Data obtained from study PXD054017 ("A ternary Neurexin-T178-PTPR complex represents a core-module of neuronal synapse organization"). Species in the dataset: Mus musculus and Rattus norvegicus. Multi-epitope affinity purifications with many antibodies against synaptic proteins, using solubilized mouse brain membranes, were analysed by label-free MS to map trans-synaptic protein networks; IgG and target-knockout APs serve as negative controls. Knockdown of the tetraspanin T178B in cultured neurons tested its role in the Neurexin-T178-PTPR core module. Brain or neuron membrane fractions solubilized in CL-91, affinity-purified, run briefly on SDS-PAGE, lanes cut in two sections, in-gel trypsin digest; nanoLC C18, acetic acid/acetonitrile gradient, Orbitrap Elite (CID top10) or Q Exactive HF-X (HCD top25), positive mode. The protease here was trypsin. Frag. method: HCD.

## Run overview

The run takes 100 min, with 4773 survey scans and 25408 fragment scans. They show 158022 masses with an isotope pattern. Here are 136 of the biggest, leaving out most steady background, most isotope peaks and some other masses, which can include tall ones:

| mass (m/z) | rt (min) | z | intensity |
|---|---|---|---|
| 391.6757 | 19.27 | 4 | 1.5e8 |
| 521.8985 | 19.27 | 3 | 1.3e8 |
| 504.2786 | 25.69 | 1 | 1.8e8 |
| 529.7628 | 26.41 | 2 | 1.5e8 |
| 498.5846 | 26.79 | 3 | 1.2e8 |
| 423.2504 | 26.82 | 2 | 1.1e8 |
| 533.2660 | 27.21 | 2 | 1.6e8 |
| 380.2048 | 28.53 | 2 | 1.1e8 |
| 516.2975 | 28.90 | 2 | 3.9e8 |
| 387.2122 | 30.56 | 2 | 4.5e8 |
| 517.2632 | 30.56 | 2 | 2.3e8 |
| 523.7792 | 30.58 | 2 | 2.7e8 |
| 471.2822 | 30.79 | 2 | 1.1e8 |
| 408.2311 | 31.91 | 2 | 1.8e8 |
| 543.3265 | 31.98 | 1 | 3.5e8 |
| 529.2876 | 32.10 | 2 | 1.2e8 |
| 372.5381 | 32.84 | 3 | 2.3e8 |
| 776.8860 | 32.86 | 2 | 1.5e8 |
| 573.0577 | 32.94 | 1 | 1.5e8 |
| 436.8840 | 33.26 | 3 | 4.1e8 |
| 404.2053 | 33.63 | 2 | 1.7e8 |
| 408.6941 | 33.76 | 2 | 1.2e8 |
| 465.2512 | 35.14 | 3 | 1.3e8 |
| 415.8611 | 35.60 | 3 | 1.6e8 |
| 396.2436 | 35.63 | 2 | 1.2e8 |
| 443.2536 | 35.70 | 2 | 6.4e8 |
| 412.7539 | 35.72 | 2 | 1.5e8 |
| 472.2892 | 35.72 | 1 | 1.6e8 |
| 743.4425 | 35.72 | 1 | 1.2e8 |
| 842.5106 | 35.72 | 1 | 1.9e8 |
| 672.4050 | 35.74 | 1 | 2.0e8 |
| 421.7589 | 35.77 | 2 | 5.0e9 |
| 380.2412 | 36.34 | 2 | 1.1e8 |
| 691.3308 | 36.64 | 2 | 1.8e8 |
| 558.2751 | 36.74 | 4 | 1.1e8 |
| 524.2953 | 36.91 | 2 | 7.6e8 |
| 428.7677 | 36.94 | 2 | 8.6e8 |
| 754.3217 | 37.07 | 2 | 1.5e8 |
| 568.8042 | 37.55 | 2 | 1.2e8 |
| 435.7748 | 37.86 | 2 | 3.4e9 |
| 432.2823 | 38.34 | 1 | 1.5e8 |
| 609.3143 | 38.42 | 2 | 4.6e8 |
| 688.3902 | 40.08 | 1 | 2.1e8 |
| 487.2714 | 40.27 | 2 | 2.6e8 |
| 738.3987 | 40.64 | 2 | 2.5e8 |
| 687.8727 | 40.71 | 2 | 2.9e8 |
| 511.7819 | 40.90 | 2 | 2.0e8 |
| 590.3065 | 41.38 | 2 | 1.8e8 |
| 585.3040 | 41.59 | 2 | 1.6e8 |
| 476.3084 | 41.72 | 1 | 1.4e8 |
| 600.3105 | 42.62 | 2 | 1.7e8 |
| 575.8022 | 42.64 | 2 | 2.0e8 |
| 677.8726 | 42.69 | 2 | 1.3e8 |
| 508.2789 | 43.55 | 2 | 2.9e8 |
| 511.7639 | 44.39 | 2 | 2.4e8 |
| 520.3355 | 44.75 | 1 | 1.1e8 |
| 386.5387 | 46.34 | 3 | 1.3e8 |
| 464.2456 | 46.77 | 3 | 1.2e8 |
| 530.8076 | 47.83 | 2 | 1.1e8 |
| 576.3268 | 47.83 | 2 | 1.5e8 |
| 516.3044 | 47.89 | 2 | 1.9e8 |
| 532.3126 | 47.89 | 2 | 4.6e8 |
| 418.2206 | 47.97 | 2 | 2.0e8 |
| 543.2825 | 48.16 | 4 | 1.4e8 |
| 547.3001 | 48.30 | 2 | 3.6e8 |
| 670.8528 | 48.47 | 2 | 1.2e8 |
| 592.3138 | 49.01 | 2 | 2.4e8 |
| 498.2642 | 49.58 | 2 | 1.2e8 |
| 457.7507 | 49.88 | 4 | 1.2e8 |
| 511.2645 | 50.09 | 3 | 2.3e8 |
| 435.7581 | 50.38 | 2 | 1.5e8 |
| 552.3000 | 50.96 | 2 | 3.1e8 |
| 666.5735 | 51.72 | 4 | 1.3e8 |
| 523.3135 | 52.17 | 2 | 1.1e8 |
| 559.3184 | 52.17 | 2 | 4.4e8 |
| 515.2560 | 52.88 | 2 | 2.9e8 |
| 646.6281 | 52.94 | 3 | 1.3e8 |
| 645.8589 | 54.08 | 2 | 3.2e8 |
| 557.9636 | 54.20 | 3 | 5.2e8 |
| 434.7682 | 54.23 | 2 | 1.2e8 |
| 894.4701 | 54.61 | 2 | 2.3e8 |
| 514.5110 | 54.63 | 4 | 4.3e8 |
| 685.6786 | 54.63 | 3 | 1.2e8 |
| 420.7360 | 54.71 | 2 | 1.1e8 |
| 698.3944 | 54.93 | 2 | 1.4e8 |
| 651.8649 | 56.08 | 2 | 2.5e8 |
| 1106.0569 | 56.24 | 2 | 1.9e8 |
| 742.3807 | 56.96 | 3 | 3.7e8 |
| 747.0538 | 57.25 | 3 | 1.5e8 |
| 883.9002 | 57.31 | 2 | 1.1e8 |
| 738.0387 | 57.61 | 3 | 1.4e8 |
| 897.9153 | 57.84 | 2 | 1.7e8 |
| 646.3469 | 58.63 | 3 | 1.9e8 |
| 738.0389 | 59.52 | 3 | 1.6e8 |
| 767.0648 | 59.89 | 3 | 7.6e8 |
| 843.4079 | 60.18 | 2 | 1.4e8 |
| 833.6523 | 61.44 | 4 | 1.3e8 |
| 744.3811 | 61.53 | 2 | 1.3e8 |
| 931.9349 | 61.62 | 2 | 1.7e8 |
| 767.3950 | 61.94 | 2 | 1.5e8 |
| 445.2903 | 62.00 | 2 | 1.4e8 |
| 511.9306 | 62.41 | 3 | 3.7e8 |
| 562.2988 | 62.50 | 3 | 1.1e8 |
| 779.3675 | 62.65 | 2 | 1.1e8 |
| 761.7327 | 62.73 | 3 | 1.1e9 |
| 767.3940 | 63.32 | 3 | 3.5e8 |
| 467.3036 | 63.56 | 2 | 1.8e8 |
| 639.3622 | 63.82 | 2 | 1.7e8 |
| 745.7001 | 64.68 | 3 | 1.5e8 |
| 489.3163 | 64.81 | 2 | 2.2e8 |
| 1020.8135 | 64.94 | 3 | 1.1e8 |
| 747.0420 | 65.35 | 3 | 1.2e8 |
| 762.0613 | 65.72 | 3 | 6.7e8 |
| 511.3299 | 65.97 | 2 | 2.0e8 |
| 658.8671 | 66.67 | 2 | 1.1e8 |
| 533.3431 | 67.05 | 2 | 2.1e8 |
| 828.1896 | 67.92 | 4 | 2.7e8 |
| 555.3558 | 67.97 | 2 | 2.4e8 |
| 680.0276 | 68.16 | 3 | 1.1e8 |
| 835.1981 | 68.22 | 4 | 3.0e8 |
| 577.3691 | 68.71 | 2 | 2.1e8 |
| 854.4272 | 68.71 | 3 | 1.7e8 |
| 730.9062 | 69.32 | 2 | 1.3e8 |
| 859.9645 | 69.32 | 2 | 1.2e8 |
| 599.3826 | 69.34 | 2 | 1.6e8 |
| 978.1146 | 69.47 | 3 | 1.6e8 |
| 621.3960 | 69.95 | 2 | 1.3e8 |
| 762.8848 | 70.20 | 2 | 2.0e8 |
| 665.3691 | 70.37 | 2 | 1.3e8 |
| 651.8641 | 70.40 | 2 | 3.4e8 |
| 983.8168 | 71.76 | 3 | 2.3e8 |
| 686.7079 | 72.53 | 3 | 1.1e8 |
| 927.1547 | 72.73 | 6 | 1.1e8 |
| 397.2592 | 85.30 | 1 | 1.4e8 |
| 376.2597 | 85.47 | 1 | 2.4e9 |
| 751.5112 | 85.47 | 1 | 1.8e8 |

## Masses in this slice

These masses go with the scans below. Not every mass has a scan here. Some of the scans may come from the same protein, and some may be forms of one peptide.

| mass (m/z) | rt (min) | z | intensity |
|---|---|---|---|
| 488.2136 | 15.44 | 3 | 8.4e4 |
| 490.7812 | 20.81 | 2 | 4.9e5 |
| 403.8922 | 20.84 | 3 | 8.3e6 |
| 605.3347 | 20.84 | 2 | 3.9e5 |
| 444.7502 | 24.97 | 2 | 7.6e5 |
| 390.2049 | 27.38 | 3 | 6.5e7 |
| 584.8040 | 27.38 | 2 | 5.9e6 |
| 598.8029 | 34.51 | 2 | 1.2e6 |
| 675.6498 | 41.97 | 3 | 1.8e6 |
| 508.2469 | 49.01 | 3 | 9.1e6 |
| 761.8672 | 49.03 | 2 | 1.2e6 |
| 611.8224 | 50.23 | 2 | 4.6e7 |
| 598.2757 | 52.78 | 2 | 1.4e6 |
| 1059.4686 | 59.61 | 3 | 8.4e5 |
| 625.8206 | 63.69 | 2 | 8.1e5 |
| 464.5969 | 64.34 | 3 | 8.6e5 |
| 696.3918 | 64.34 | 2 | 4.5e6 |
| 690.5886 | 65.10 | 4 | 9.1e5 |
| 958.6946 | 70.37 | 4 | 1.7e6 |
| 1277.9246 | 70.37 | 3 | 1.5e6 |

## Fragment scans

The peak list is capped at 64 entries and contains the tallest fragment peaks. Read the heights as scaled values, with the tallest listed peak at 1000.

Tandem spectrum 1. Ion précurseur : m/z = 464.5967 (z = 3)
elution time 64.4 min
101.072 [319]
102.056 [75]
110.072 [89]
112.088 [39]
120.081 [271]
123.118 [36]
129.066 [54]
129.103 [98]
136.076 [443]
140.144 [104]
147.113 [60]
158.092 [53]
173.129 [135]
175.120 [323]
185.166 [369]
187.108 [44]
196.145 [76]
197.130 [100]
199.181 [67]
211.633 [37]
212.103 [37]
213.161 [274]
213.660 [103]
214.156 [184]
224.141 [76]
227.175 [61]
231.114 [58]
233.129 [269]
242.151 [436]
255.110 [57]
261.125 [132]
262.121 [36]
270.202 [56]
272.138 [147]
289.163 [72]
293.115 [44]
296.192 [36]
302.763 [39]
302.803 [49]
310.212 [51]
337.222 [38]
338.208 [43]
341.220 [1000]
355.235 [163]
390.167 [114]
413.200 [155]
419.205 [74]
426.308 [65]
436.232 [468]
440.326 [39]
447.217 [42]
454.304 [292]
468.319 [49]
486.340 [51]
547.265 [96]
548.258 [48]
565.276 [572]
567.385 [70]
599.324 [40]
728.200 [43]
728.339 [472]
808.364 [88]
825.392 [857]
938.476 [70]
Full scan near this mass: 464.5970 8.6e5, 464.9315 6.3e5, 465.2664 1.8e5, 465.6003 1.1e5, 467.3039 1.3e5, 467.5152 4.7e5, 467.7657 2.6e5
Likeliest peptide: VLQIIPYEFNR, confident, 99%
Annotated peaks:
101.072: Imm-Q
102.056: Imm-E
112.088: Imm-R-NH3
120.081: Imm-F
136.076: Imm-Y
158.092: y1-NH3
175.120: y1
185.166: a2
199.181: internal-II-CO
213.161: b2
214.156: internal-LQ-CO
227.175: internal-II
233.129: internal-PY-CO
242.151: internal-LQ
261.125: internal-PY
262.121: internal-FN
272.138: y2-NH3
289.163: y2
293.115: internal-YE
341.220: b3
355.235: internal-LQI
390.167: internal-PYE
413.200: y6++
419.205: y3-NH3
426.308: a4
436.232: y3
454.304: b4
468.319: internal-LQII
547.265: y4-H2O
565.276: y4
567.385: b5
728.339: y5
808.364: y6-NH3
825.392: y6
938.476: y7

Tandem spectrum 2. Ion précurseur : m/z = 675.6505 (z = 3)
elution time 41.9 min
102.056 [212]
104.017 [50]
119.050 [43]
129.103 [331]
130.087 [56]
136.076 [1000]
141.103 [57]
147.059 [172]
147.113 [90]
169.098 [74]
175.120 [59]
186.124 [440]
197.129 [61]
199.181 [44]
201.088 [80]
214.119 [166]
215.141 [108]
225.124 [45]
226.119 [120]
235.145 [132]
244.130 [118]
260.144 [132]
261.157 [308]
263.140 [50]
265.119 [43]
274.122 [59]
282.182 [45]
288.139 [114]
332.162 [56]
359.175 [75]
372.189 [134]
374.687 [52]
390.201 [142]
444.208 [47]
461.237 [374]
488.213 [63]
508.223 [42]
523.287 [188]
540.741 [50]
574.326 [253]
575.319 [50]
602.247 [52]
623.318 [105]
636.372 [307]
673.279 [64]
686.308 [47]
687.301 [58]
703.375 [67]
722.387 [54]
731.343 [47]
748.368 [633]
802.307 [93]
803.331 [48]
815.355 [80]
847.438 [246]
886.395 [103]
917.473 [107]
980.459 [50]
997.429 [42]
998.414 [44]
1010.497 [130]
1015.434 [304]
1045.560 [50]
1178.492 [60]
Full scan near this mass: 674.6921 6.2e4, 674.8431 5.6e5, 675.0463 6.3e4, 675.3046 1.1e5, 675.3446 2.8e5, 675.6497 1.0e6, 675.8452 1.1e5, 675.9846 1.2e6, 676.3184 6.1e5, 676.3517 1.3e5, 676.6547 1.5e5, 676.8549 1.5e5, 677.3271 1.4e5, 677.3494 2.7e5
Likeliest peptide: NVDKNDEAEYVC(pam)IAENK, fairly confident, 90%
Annotated peaks:
102.056: Imm-E
129.103: y1-H2O
130.087: y1-NH3
136.076: Imm-Y
147.113: y1
186.124: a2
201.088: internal-EA
214.119: b2
235.145: internal-YV-CO
244.130: y2-NH3
260.144: internal-C(pam)I-CO
261.157: y2
263.140: internal-YV
274.122: internal-VC(pam)
288.139: internal-C(pam)I
359.175: internal-C(pam)IA
372.189: y3-H2O
374.687: y6++
390.201: y3
444.208: y4-NH3
461.237: y4
508.223: b9++
574.326: y5
686.308: b6
731.343: y6-NH3
748.368: y6
815.355: b7
847.438: y7
886.395: b8
997.429: b9-H2O
998.414: b9-NH3
1010.497: y8
1015.434: b9
1178.492: b10

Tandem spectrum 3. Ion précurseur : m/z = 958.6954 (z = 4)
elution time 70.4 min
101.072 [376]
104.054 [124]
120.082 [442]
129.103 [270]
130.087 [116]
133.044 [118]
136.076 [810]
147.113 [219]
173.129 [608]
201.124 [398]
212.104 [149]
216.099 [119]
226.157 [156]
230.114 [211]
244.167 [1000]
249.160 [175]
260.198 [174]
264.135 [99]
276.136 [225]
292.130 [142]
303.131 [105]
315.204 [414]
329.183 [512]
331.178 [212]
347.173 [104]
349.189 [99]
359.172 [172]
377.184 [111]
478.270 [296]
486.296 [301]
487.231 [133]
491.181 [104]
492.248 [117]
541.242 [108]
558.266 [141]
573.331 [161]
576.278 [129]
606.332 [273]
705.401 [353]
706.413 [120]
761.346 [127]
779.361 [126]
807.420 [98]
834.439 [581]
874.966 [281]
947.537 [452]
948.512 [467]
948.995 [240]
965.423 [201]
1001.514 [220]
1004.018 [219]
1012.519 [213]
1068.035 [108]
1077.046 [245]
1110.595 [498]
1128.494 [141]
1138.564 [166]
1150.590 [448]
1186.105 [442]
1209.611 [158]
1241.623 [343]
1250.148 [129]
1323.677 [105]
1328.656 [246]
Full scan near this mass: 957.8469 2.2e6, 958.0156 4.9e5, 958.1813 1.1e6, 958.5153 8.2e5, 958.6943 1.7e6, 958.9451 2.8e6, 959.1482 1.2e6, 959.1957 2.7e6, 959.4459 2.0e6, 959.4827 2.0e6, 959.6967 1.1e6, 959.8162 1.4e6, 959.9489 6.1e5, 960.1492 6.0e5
Likeliest peptide: SIQYTDAGEYIC(cam)TASNTIGQDSQSMYLEVQYAPK, confident, 99%
Annotated peaks:
101.072: Imm-Q
104.054: Imm-M
129.103: y1-H2O
130.087: y1-NH3
133.044: Imm-C(cam)
136.076: Imm-Y
147.113: y1
173.129: a2
201.124: b2
216.099: internal-NT
226.157: y2-H2O
244.167: y2
264.135: internal-QY-CO
292.130: internal-QY
303.131: internal-SNT
315.204: y3
329.183: b3
478.270: y4
492.248: b4
606.332: y5
705.401: y6
761.346: b7-H2O
779.361: b7
834.439: y7
947.537: y8
965.423: b9
1110.595: y9
1128.494: b10
1241.623: y10
1328.656: y11
Apparently also in the isolation window: AGTFQAFEQFGQQLLAHGHYASPEIK/3 at m/z 959.15, with b3 230.114, y2 260.198, b4 377.184, y4 486.296, y5 573.331, b6 576.278, y9 1001.514, y10 1138.564, y11 1209.611

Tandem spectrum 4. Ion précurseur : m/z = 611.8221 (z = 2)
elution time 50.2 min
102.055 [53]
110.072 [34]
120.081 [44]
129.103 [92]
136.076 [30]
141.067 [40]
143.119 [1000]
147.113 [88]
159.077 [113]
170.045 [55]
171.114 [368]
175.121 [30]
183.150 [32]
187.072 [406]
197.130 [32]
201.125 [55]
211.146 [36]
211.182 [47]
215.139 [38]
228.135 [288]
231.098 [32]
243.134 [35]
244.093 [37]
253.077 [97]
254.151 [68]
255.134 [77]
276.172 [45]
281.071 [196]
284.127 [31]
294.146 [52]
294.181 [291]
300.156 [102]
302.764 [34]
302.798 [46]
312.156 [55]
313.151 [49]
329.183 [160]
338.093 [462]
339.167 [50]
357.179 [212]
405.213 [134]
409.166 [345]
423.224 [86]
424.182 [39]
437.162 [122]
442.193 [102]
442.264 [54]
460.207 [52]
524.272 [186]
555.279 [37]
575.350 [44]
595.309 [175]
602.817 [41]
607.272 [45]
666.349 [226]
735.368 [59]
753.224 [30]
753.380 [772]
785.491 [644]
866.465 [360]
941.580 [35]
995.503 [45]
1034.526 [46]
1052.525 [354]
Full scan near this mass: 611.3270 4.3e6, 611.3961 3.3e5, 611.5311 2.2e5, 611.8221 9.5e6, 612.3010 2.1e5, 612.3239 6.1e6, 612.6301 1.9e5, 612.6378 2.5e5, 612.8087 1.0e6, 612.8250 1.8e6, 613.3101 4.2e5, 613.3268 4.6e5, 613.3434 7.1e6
Likeliest peptide: GLGEISAATEFK, confident, 99%
Annotated peaks:
102.055: Imm-E
120.081: Imm-F
129.103: y1-H2O
141.067: internal-SA-H2O
143.119: a2
147.113: y1
159.077: internal-SA
171.114: b2
187.072: internal-GE
201.125: internal-IS
215.139: internal-EI-CO
228.135: b3
231.098: internal-TE
243.134: internal-EI
276.172: y2-H2O
294.181: y2
300.156: internal-LGE
329.183: a4
339.167: b4-H2O
357.179: b4
405.213: y3-H2O
423.224: y3
524.272: y4
595.309: y5
602.817: precursor-H2O++
666.349: y6
735.368: y7-H2O
753.380: y7
866.465: y8
995.503: y9
1034.526: y10-H2O
1052.525: y10

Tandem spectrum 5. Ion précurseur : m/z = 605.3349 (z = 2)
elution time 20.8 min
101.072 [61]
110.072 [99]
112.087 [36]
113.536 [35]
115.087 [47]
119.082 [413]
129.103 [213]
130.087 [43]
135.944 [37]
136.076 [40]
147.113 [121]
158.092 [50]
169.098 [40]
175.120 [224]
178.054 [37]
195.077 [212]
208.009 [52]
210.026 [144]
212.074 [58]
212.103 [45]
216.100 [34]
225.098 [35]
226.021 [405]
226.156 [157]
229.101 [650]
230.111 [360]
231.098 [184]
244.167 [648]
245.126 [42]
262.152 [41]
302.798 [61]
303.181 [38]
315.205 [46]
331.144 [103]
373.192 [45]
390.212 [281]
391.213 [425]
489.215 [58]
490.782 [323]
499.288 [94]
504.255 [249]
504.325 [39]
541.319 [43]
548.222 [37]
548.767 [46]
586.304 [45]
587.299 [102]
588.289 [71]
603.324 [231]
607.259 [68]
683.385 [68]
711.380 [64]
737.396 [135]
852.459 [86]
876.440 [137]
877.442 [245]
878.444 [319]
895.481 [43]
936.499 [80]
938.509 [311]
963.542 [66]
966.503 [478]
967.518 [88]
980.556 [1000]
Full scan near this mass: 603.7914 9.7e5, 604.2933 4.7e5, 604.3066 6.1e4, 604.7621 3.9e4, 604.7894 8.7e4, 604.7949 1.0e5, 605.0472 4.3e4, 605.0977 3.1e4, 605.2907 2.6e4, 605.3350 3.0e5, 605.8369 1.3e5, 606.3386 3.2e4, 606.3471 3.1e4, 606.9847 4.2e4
Likeliest peptide: TQPVREPSAPK, confident, 99%
Annotated peaks:
101.072: Imm-Q
112.087: Imm-R-NH3
129.103: y1-H2O
130.087: y1-NH3
147.113: y1
212.103: b2-H2O
226.156: y2-H2O
230.111: b2
244.167: y2
315.205: y3
490.782: y9++
499.288: y5
683.385: a6
711.380: b6
878.444: b8-NH3
938.509: a9
966.503: b9
980.556: y9

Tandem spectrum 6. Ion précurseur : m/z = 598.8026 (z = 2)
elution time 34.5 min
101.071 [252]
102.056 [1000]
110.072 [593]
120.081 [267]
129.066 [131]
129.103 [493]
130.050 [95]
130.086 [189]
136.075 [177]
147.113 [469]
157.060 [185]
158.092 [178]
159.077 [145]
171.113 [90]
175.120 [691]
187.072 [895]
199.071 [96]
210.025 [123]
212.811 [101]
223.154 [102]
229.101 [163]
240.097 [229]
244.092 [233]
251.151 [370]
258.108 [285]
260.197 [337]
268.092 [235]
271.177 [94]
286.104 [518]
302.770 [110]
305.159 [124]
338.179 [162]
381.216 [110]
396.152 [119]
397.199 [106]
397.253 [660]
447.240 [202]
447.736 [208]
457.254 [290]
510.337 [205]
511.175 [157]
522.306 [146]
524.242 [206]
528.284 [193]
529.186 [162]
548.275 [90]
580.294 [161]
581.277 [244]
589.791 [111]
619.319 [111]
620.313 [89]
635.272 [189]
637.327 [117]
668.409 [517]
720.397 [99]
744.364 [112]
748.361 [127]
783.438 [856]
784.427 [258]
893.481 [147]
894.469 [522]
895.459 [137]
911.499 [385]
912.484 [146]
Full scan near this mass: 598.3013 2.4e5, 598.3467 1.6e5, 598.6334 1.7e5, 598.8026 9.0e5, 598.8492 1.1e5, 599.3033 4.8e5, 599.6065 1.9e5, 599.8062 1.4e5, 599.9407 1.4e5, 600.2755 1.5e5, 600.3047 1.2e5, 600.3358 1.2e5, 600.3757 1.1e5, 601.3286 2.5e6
Likeliest peptide: (fo)-AGEQDASIHLK, leaning, 75%
Annotated peaks:
101.071: Imm-Q
102.056: Imm-E
110.072: Imm-H
129.066: a2
129.103: y1-H2O
130.086: y1-NH3
147.113: y1
157.060: b2
159.077: internal-AS
187.072: internal-GE
223.154: internal-IH-CO
244.092: internal-QD
251.151: internal-IH
258.108: a3
260.197: y2
268.092: b3-H2O
286.104: b3
396.152: b4-H2O
397.253: y3
447.240: y8-H2O++
447.736: y8-NH3++
510.337: y4
511.175: b5-H2O
529.186: b5
589.791: precursor-H2O++
668.409: y6
783.438: y7
893.481: y8-H2O
894.469: y8-NH3
911.499: y8

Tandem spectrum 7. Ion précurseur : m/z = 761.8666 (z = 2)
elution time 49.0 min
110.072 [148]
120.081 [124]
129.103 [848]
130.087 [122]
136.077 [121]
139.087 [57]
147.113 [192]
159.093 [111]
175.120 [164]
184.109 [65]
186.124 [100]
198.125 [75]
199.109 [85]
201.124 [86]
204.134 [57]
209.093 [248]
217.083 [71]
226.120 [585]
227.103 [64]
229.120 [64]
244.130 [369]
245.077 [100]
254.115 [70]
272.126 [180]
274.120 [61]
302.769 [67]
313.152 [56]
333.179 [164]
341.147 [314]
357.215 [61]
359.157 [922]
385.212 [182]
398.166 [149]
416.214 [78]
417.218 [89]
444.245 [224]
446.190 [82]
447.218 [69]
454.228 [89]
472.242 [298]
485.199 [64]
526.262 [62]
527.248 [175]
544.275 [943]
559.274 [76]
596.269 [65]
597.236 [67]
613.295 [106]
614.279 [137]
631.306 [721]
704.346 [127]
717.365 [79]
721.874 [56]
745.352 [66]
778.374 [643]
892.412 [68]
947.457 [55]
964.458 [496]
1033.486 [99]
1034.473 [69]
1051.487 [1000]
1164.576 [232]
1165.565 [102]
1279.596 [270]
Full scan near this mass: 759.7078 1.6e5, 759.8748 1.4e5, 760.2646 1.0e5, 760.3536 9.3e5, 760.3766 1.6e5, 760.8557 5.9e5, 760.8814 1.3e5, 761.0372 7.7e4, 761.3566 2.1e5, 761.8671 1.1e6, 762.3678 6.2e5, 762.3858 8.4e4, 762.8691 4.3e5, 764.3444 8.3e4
Likeliest peptide: DKDISWFSPNGEK, confident, 99%
Annotated peaks:
120.081: Imm-F
129.103: y1-H2O
130.087: y1-NH3
147.113: y1
159.093: Imm-W
201.124: internal-IS
226.120: b2-H2O
227.103: b2-NH3
229.120: internal-DI
244.130: b2
274.120: internal-SW
333.179: y3
341.147: b3-H2O
357.215: internal-KDI
359.157: b3
398.166: internal-PNGE
444.245: a4
447.218: y4
454.228: b4-H2O
472.242: b4
526.262: y5-H2O
527.248: y5-NH3
544.275: y5
559.274: b5
613.295: y6-H2O
614.279: y6-NH3
631.306: y6
704.346: y12++
745.352: b6
778.374: y7
964.458: y8
1033.486: y9-H2O
1051.487: y9
1164.576: y10
1279.596: y11

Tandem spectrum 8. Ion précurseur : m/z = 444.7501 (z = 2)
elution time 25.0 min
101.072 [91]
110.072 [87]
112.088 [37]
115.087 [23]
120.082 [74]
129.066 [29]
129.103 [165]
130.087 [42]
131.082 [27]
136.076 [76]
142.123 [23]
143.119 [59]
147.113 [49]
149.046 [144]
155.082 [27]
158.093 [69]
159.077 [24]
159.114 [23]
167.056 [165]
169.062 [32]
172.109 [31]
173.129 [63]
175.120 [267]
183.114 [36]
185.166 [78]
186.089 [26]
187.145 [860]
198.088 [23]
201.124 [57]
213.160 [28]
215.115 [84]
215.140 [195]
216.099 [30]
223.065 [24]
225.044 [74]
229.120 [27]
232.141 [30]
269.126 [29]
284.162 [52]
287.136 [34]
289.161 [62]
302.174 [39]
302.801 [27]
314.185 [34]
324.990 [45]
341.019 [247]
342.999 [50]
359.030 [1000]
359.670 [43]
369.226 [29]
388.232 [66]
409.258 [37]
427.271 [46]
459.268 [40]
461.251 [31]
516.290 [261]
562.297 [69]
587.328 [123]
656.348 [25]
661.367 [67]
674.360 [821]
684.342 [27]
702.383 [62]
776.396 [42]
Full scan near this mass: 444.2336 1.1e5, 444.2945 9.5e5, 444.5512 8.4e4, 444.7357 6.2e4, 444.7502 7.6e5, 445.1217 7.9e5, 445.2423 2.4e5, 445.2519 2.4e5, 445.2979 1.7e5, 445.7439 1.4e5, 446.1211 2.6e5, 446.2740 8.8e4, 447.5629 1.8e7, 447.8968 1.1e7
Likeliest peptide: TLSAGAVGGR, confident, 99%
Annotated peaks:
101.072: internal-AG-CO
112.088: Imm-R-NH3
129.066: internal-AG
131.082: internal-SA-CO
158.093: y1-NH3
159.077: internal-SA
173.129: internal-LS-CO
175.120: y1
183.114: internal-LS-H2O
187.145: a2
198.088: internal-SAG-H2O
201.124: internal-LS
215.115: y2-NH3
215.140: b2
216.099: internal-SAG
232.141: y2
284.162: b3-H2O
287.136: internal-SAGA
289.161: y3
302.174: b3
388.232: y4
459.268: y5
516.290: y6
587.328: y7
656.348: y8-H2O
674.360: y8

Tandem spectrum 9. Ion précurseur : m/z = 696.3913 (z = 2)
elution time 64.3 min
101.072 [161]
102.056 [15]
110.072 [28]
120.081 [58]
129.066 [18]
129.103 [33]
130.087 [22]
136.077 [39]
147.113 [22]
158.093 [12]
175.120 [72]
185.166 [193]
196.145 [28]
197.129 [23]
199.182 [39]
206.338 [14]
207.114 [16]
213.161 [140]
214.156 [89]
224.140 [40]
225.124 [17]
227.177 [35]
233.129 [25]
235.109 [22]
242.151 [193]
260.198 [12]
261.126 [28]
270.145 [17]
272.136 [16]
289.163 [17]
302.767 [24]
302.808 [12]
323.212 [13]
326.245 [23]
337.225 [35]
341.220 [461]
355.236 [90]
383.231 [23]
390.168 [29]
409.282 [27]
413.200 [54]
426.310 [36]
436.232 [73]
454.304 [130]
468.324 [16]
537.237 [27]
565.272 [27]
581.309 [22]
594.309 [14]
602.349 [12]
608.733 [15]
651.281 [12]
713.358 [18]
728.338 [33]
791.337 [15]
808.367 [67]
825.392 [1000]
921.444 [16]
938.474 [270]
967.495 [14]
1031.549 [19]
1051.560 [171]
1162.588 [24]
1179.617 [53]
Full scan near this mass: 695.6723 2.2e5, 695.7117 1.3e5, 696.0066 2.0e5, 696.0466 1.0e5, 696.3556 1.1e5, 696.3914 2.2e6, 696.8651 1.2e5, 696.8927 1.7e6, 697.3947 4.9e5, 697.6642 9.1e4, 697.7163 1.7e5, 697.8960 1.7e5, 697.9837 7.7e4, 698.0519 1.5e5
The same neutral mass as scan 1, at another charge and at about the same time. Shared peaks include that scan's y1, y2, y3, y4, y5, y6, y6++ and y7.
Likeliest peptide: VLQIIPYEFNR, confident, 99%
Annotated peaks:
101.072: Imm-Q
102.056: Imm-E
120.081: Imm-F
136.077: Imm-Y
158.093: y1-NH3
175.120: y1
185.166: a2
199.182: internal-II-CO
213.161: b2
214.156: internal-LQ-CO
227.177: internal-II
233.129: internal-PY-CO
242.151: internal-LQ
261.126: internal-PY
272.136: y2-NH3
289.163: y2
323.212: b3-H2O
341.220: b3
355.236: internal-LQI
390.168: internal-PYE
413.200: y6++
426.310: a4
436.232: y3
454.304: b4
537.237: internal-PYEF
565.272: y4
581.309: y9-H2O++
651.281: internal-PYEFN
728.338: y5
808.367: y6-NH3
825.392: y6
921.444: y7-NH3
938.474: y7
1051.560: y8
1162.588: y9-NH3
1179.617: y9

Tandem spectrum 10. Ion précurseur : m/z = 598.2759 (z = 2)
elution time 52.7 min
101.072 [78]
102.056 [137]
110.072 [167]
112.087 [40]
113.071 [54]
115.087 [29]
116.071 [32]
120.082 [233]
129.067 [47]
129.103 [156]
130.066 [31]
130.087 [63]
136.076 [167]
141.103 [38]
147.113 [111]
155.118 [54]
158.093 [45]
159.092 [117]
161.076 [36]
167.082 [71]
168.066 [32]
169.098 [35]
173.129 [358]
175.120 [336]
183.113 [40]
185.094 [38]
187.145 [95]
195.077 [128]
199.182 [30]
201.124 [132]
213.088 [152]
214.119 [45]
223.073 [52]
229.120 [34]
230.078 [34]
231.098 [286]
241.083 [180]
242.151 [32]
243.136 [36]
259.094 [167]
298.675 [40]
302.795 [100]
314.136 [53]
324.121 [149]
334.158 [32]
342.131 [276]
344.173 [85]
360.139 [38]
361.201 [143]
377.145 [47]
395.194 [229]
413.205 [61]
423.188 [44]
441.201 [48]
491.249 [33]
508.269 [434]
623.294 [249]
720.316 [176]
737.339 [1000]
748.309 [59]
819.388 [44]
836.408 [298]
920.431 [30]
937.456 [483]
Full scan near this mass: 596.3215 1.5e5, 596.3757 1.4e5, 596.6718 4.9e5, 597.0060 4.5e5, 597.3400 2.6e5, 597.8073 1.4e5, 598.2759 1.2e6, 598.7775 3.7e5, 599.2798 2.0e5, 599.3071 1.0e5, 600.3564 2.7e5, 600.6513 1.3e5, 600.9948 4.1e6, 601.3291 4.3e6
Likeliest peptide: EETVNDFWR, confident, 99%
Annotated peaks:
102.056: a1
112.087: Imm-R-NH3
120.082: Imm-F
158.093: y1-NH3
159.092: Imm-W
173.129: internal-TV-CO
175.120: y1
183.113: internal-TV-H2O
201.124: internal-TV
214.119: internal-VN
230.078: internal-ND
231.098: a2
241.083: b2-H2O
259.094: b2
334.158: internal-FW
342.131: b3-H2O
344.173: y2-NH3
360.139: b3
361.201: y2
377.145: internal-NDF
441.201: b4-H2O
508.269: y3
623.294: y4
720.316: y5-NH3
737.339: y5
819.388: y6-NH3
836.408: y6
920.431: y7-NH3
937.456: y7

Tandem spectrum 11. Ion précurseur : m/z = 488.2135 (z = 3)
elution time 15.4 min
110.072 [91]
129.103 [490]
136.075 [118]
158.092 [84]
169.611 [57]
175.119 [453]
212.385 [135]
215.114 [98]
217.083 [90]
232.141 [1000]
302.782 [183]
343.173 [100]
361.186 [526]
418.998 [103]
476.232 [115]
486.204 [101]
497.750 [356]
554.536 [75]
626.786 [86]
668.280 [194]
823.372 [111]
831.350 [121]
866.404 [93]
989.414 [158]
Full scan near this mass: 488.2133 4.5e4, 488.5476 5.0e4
Likeliest peptide: KTDEGTYRC(triox)EGR, fairly confident, 85%
Annotated peaks:
136.075: Imm-Y
158.092: y1-NH3
175.119: y1
215.114: y2-NH3
217.083: internal-TD
232.141: y2
343.173: y3-H2O
361.186: y3
476.232: b8++
486.204: y8-H2O++
668.280: y5
831.350: y6
989.414: y8

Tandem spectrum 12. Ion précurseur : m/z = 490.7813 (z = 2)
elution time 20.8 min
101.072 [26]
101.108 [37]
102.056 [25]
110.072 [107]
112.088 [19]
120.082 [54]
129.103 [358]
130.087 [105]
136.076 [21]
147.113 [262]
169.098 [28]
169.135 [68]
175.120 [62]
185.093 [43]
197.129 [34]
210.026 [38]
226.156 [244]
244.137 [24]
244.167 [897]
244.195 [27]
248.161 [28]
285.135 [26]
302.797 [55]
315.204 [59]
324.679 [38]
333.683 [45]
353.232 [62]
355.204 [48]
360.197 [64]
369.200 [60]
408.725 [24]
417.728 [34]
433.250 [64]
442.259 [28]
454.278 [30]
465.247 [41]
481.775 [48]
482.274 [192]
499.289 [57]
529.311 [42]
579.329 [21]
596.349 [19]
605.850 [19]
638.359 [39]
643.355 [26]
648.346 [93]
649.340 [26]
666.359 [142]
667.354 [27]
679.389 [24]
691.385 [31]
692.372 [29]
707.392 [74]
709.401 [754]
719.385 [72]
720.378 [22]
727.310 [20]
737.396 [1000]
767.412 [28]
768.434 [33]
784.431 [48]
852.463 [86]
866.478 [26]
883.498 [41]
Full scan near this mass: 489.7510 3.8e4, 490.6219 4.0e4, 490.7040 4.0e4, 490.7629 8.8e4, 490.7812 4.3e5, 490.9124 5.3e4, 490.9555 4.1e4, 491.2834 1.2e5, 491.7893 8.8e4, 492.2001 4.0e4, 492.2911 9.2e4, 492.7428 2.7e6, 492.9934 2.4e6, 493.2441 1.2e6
Against scan 5, this peptide measures about 229.11 Da lighter. The two peak together, so the shorter may have broken off the longer in the ion source. Recurring here: scan 5's y1, y2, y3 and y5. Shifted by that mass: that scan's b6 to 482.274 (b4 here), b9 to 737.396 (b7 here).
Likeliest peptide: PVREPSAPK, confident, 99%
Annotated peaks:
101.108: Imm-K
102.056: Imm-E
112.088: Imm-R-NH3
129.103: y1-H2O
130.087: y1-NH3
147.113: y1
169.098: internal-AP
169.135: a2
185.093: internal-PS
197.129: b2
226.156: y2-H2O
244.167: y2
315.204: y3
324.679: b6-H2O++
333.683: b6++
353.232: b3
360.197: b7-H2O++
369.200: b7++
408.725: b8-H2O++
417.728: b8++
433.250: y8-H2O++
442.259: y8++
454.278: a4
465.247: b4-NH3
481.775: precursor-H2O++
482.274: b4
499.289: y5
579.329: b5
648.346: b6-H2O
666.359: b6
709.401: a7
719.385: b7-H2O
737.396: b7
767.412: y7-NH3
784.431: y7
866.478: y8-NH3
883.498: y8

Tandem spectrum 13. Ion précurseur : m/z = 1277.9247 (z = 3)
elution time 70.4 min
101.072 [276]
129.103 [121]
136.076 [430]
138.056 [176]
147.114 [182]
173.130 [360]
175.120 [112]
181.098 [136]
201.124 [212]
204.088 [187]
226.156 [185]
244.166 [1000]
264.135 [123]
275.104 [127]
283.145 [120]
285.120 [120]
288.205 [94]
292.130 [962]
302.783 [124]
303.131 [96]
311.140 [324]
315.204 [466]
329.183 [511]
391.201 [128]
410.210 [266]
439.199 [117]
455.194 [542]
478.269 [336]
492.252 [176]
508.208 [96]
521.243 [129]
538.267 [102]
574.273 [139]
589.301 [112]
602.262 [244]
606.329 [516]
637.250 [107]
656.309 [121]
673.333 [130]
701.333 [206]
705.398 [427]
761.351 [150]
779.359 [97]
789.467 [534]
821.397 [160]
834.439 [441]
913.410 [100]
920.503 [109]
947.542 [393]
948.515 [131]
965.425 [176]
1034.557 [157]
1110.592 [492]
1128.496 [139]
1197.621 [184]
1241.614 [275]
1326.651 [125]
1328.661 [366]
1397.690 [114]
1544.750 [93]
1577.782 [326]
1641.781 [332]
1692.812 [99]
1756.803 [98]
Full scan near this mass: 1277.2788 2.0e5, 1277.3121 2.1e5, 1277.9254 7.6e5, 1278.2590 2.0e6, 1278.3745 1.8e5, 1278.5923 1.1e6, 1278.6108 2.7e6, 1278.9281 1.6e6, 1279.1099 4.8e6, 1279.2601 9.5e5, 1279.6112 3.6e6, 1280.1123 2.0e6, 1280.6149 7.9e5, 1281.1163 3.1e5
The same neutral mass as scan 3, at another charge and at about the same time. Recurring here: that scan's y2, y3, y4, y5, y6, y7, y9 and y11.
Likeliest peptide: SIQYTDAGEYIC(cam)TASNTIGQDSQSMYLEVQYAPK, fairly confident, 90%
Annotated peaks:
101.072: Imm-Q
129.103: y1-H2O
136.076: Imm-Y
147.114: y1
173.130: a2
201.124: b2
226.156: y2-H2O
244.166: y2
285.120: internal-SNT-H2O
303.131: internal-SNT
315.204: y3
329.183: b3
391.201: internal-VQY
478.269: y4
492.252: b4
508.208: internal-QYTD
589.301: y5-NH3
606.329: y5
705.398: y6
761.351: b7-H2O
779.359: b7
834.439: y7
965.425: b9
1110.592: y9
1128.496: b10
1328.661: y11
Apparently also in the isolation window: YQYFVVDPM(ox)AEYNMPQYILR/2 at m/z 1278.61, with y1 175.120, y2 288.205, b2 292.130, b3 455.194, b4 602.262, b5 701.333, y6 789.467, y7 920.503, y8 1034.557, y9 1197.621, y10 1326.651, y11 1397.690, y13 1641.781, y14 1756.803

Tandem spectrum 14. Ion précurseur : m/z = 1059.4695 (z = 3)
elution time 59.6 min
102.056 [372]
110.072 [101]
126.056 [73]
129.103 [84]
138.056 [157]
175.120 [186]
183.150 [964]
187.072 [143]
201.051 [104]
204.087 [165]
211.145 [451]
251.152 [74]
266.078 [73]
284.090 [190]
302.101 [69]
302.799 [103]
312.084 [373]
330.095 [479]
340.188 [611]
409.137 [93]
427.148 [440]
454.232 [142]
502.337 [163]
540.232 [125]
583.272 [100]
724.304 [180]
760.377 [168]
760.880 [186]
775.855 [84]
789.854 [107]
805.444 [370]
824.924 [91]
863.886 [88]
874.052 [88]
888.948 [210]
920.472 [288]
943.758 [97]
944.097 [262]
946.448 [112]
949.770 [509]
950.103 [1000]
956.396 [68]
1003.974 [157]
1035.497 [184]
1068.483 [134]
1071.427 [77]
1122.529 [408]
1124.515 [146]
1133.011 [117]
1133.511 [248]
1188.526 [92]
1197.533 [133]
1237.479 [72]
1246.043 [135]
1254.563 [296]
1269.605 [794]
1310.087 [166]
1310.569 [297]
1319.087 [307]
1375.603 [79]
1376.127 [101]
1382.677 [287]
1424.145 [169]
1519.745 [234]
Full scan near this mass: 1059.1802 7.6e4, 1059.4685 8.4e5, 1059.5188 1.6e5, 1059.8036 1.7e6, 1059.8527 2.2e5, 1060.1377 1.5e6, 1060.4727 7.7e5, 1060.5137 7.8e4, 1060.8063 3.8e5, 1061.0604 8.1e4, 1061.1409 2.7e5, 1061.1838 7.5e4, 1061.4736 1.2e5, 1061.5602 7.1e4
Likeliest peptide: (fo)-DGEPIENEEEDDEKHIFSDDSSELTIR, fairly confident, 90%
Annotated peaks:
102.056: Imm-E
110.072: Imm-H
175.120: y1
183.150: internal-PI-CO
187.072: internal-GE
201.051: b2
211.145: internal-PI
251.152: internal-HI
302.101: a3
312.084: b3-H2O
330.095: b3
340.188: internal-EPI
409.137: b4-H2O
427.148: b4
454.232: internal-PIEN
502.337: y4
540.232: b5
583.272: internal-PIENE
760.377: y13++
760.880: y13++ isotope
805.444: y7
888.948: y15++
920.472: y8
946.448: y16++
949.770: y24+++
950.103: y24+++ isotope
1003.974: y17++
1035.497: y9
1068.483: y18++
1122.529: y10
1124.515: y19-NH3++
1133.011: y19++
1133.511: y19++ isotope
1188.526: y20-H2O++
1197.533: y20++
1246.043: y21-NH3++
1254.563: y21++
1269.605: y11
1310.087: y22-H2O++
1310.569: y22-NH3++
1319.087: y22++
1375.603: y23++
1382.677: y12
1424.145: y24++
1519.745: y13

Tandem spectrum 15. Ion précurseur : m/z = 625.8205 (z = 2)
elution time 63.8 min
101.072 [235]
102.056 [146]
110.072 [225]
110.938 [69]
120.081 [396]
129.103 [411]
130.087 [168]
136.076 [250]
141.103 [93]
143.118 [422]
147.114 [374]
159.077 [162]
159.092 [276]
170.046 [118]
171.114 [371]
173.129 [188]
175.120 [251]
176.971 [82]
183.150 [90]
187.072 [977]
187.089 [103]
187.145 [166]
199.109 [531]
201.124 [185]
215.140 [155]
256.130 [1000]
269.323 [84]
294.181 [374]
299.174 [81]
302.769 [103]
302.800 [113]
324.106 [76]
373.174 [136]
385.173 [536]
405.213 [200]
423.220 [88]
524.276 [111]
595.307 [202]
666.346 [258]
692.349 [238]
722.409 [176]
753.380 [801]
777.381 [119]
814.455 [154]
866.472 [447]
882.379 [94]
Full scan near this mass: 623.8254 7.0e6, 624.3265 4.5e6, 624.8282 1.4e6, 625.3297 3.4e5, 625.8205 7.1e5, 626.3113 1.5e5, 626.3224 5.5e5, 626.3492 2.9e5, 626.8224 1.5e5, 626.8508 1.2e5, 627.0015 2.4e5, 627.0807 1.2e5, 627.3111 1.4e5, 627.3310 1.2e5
Compared with scan 4, this peptide measures about 28.00 Da heavier. Shared peaks include scan 4's y1, y2, y3, y4, y5, y6, y7 and y8. Moved by the same mass: that scan's b2 to 199.109, b3 to 256.130, b4 to 385.173.
Likeliest peptide: (fo)-GLGEISAATEFK, fairly confident, 90%
Annotated peaks:
102.056: Imm-E
120.081: Imm-F
129.103: y1-H2O
130.087: y1-NH3
147.114: y1
159.077: internal-SA
171.114: a2
173.129: internal-IS-CO
187.072: internal-GE
199.109: b2
201.124: internal-IS
256.130: b3
294.181: y2
373.174: internal-AATE
385.173: b4
405.213: y3-H2O
423.220: y3
524.276: y4
595.307: y5
666.346: y6
753.380: y7
866.472: y8

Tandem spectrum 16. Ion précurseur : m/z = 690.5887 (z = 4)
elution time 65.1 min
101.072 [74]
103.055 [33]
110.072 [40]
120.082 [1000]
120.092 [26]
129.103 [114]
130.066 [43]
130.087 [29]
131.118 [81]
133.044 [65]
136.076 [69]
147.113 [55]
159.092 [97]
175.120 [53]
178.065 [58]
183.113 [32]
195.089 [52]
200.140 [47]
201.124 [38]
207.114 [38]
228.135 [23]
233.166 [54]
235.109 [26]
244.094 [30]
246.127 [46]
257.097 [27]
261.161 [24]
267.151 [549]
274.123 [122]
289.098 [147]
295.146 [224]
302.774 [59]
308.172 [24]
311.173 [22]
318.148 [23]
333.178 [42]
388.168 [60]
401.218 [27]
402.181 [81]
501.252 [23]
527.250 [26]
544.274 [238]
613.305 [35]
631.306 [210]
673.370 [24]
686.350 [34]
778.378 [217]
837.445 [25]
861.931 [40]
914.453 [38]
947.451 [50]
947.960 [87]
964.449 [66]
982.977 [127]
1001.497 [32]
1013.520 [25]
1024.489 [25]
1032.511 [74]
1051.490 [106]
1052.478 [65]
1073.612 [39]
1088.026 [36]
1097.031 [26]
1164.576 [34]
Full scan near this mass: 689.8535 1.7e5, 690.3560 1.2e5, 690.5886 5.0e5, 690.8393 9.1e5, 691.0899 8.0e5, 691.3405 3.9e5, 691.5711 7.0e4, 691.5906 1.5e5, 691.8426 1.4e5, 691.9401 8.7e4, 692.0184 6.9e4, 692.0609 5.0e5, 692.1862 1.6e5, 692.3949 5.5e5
Relative to scan 7, the neutral mass is about 1236.61 Da heavier. The peaks in common include that scan's y1, y3, y5, y6, y7, y8, y9 and y10.
Likeliest peptide: FFLC(cam)QVAGDAKDKDISWFSPNGEK, confident, 99%
Annotated peaks:
101.072: Imm-Q
120.082: Imm-F
129.103: y1-H2O
130.087: y1-NH3
133.044: Imm-C(cam)
147.113: y1
159.092: Imm-W
183.113: internal-IS-H2O
200.140: internal-AK
201.124: internal-IS
207.114: internal-FS-CO
228.135: internal-QV
233.166: internal-FL-CO
235.109: internal-FS
244.094: internal-AGD
246.127: internal-LC(cam)-CO
261.161: internal-FL
267.151: a2
274.123: internal-LC(cam)
289.098: internal-C(cam)Q
295.146: b2
333.178: y3
388.168: internal-C(cam)QV
402.181: internal-LC(cam)Q
501.252: internal-LC(cam)QV
527.250: y5-NH3
544.274: y5
631.306: y6
778.378: y7
947.451: y17++
947.960: y17++ isotope
964.449: y8
982.977: y18++
1032.511: y19++
1051.490: y9
1088.026: y20-NH3++
1164.576: y10

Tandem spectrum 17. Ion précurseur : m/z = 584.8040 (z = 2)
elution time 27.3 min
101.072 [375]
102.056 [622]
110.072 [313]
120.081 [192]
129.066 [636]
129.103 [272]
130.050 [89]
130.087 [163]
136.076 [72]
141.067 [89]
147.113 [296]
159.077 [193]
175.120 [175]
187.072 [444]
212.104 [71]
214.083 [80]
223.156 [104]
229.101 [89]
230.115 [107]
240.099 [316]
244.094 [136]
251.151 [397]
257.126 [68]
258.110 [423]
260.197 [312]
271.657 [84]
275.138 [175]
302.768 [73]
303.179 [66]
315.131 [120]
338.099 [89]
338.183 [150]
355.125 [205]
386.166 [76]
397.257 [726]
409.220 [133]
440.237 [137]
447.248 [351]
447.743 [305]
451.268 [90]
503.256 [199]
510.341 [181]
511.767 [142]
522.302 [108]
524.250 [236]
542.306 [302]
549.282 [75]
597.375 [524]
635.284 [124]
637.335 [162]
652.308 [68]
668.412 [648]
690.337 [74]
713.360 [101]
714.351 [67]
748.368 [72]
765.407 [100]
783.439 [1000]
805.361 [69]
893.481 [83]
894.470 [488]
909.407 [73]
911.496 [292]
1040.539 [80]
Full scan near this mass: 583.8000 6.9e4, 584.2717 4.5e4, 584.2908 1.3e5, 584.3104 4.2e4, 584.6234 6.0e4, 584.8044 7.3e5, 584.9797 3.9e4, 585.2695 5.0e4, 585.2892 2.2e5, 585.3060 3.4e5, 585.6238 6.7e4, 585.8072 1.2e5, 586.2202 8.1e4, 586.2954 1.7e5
Likeliest peptide: AGEQDASIHLK, confident, 99%
Annotated peaks:
101.072: a2
102.056: Imm-E
110.072: Imm-H
129.066: b2
129.103: y1-H2O
130.087: y1-NH3
141.067: internal-AS-H2O
147.113: y1
159.077: internal-AS
187.072: internal-GE
223.156: internal-IH-CO
230.115: a3
240.099: b3-H2O
244.094: internal-QD
251.151: internal-IH
258.110: b3
260.197: y2
315.131: internal-GEQ
338.183: internal-SIH
386.166: b4
397.257: y3
409.220: internal-ASIH
447.248: y8-H2O++
447.743: y8-NH3++
451.268: internal-SIHL
510.341: y4
511.767: y9-H2O++
549.282: y10++
597.375: y5
668.412: y6
783.439: y7
893.481: y8-H2O
894.470: y8-NH3
909.407: b9
911.496: y8
1040.539: y9

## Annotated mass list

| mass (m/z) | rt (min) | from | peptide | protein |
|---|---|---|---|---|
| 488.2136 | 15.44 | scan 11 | KTDEGTYRC(triox)EGR | Ncam1 |
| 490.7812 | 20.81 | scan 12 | PVREPSAPK | Ncam1 |
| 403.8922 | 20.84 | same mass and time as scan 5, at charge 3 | TQPVREPSAPK | Ncam1 |
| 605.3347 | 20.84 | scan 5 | TQPVREPSAPK | Ncam1 |
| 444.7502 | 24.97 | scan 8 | TLSAGAVGGR | Shisa6 |
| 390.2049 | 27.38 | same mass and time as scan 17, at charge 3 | AGEQDASIHLK | Ncam1 |
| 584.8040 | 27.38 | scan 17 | AGEQDASIHLK | Ncam1 |
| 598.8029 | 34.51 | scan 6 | (fo)-AGEQDASIHLK (uncertain) | Ncam1, if the peptide is right |
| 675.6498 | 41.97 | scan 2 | NVDKNDEAEYVC(pam)IAENK | Ncam1 |
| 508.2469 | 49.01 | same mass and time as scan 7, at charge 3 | DKDISWFSPNGEK | Ncam1 |
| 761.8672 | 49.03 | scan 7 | DKDISWFSPNGEK | Ncam1 |
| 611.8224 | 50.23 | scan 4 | GLGEISAATEFK | Ncam1 |
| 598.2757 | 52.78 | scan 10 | EETVNDFWR | Ptpra |
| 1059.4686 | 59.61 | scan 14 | (fo)-DGEPIENEEEDDEKHIFSDDSSELTIR | Ncam1 |
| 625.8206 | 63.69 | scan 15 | (fo)-GLGEISAATEFK | Ncam1 |
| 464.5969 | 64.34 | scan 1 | VLQIIPYEFNR | Ptpra |
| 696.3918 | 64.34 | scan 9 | VLQIIPYEFNR | Ptpra |
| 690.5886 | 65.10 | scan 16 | FFLC(cam)QVAGDAKDKDISWFSPNGEK | Ncam1 |
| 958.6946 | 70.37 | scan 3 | SIQYTDAGEYIC(cam)TASNTIGQDSQSMYLEVQYAPK | Ncam1 |
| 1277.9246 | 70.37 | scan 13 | SIQYTDAGEYIC(cam)TASNTIGQDSQSMYLEVQYAPK | Ncam1 |

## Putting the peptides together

- Scans 1, 9 and 10: 2 peptides of Receptor-type tyrosine-protein phosphatase alpha (Ptpra, P18052, Mus musculus). These scans cover residues 345-353 and 591-601 of its 829 residues.
- Scans 2, 3, 4, 5, 7, 11, 12, 13, 14, 15, 16 and 17: 10 peptides of Neural cell adhesion molecule 1 (Ncam1, P13596, Rattus norvegicus). These scans cover residues 38-61, 181-192, 250-304, 385-418 and 594-616 of its 858 residues. Scan 6 may belong here too.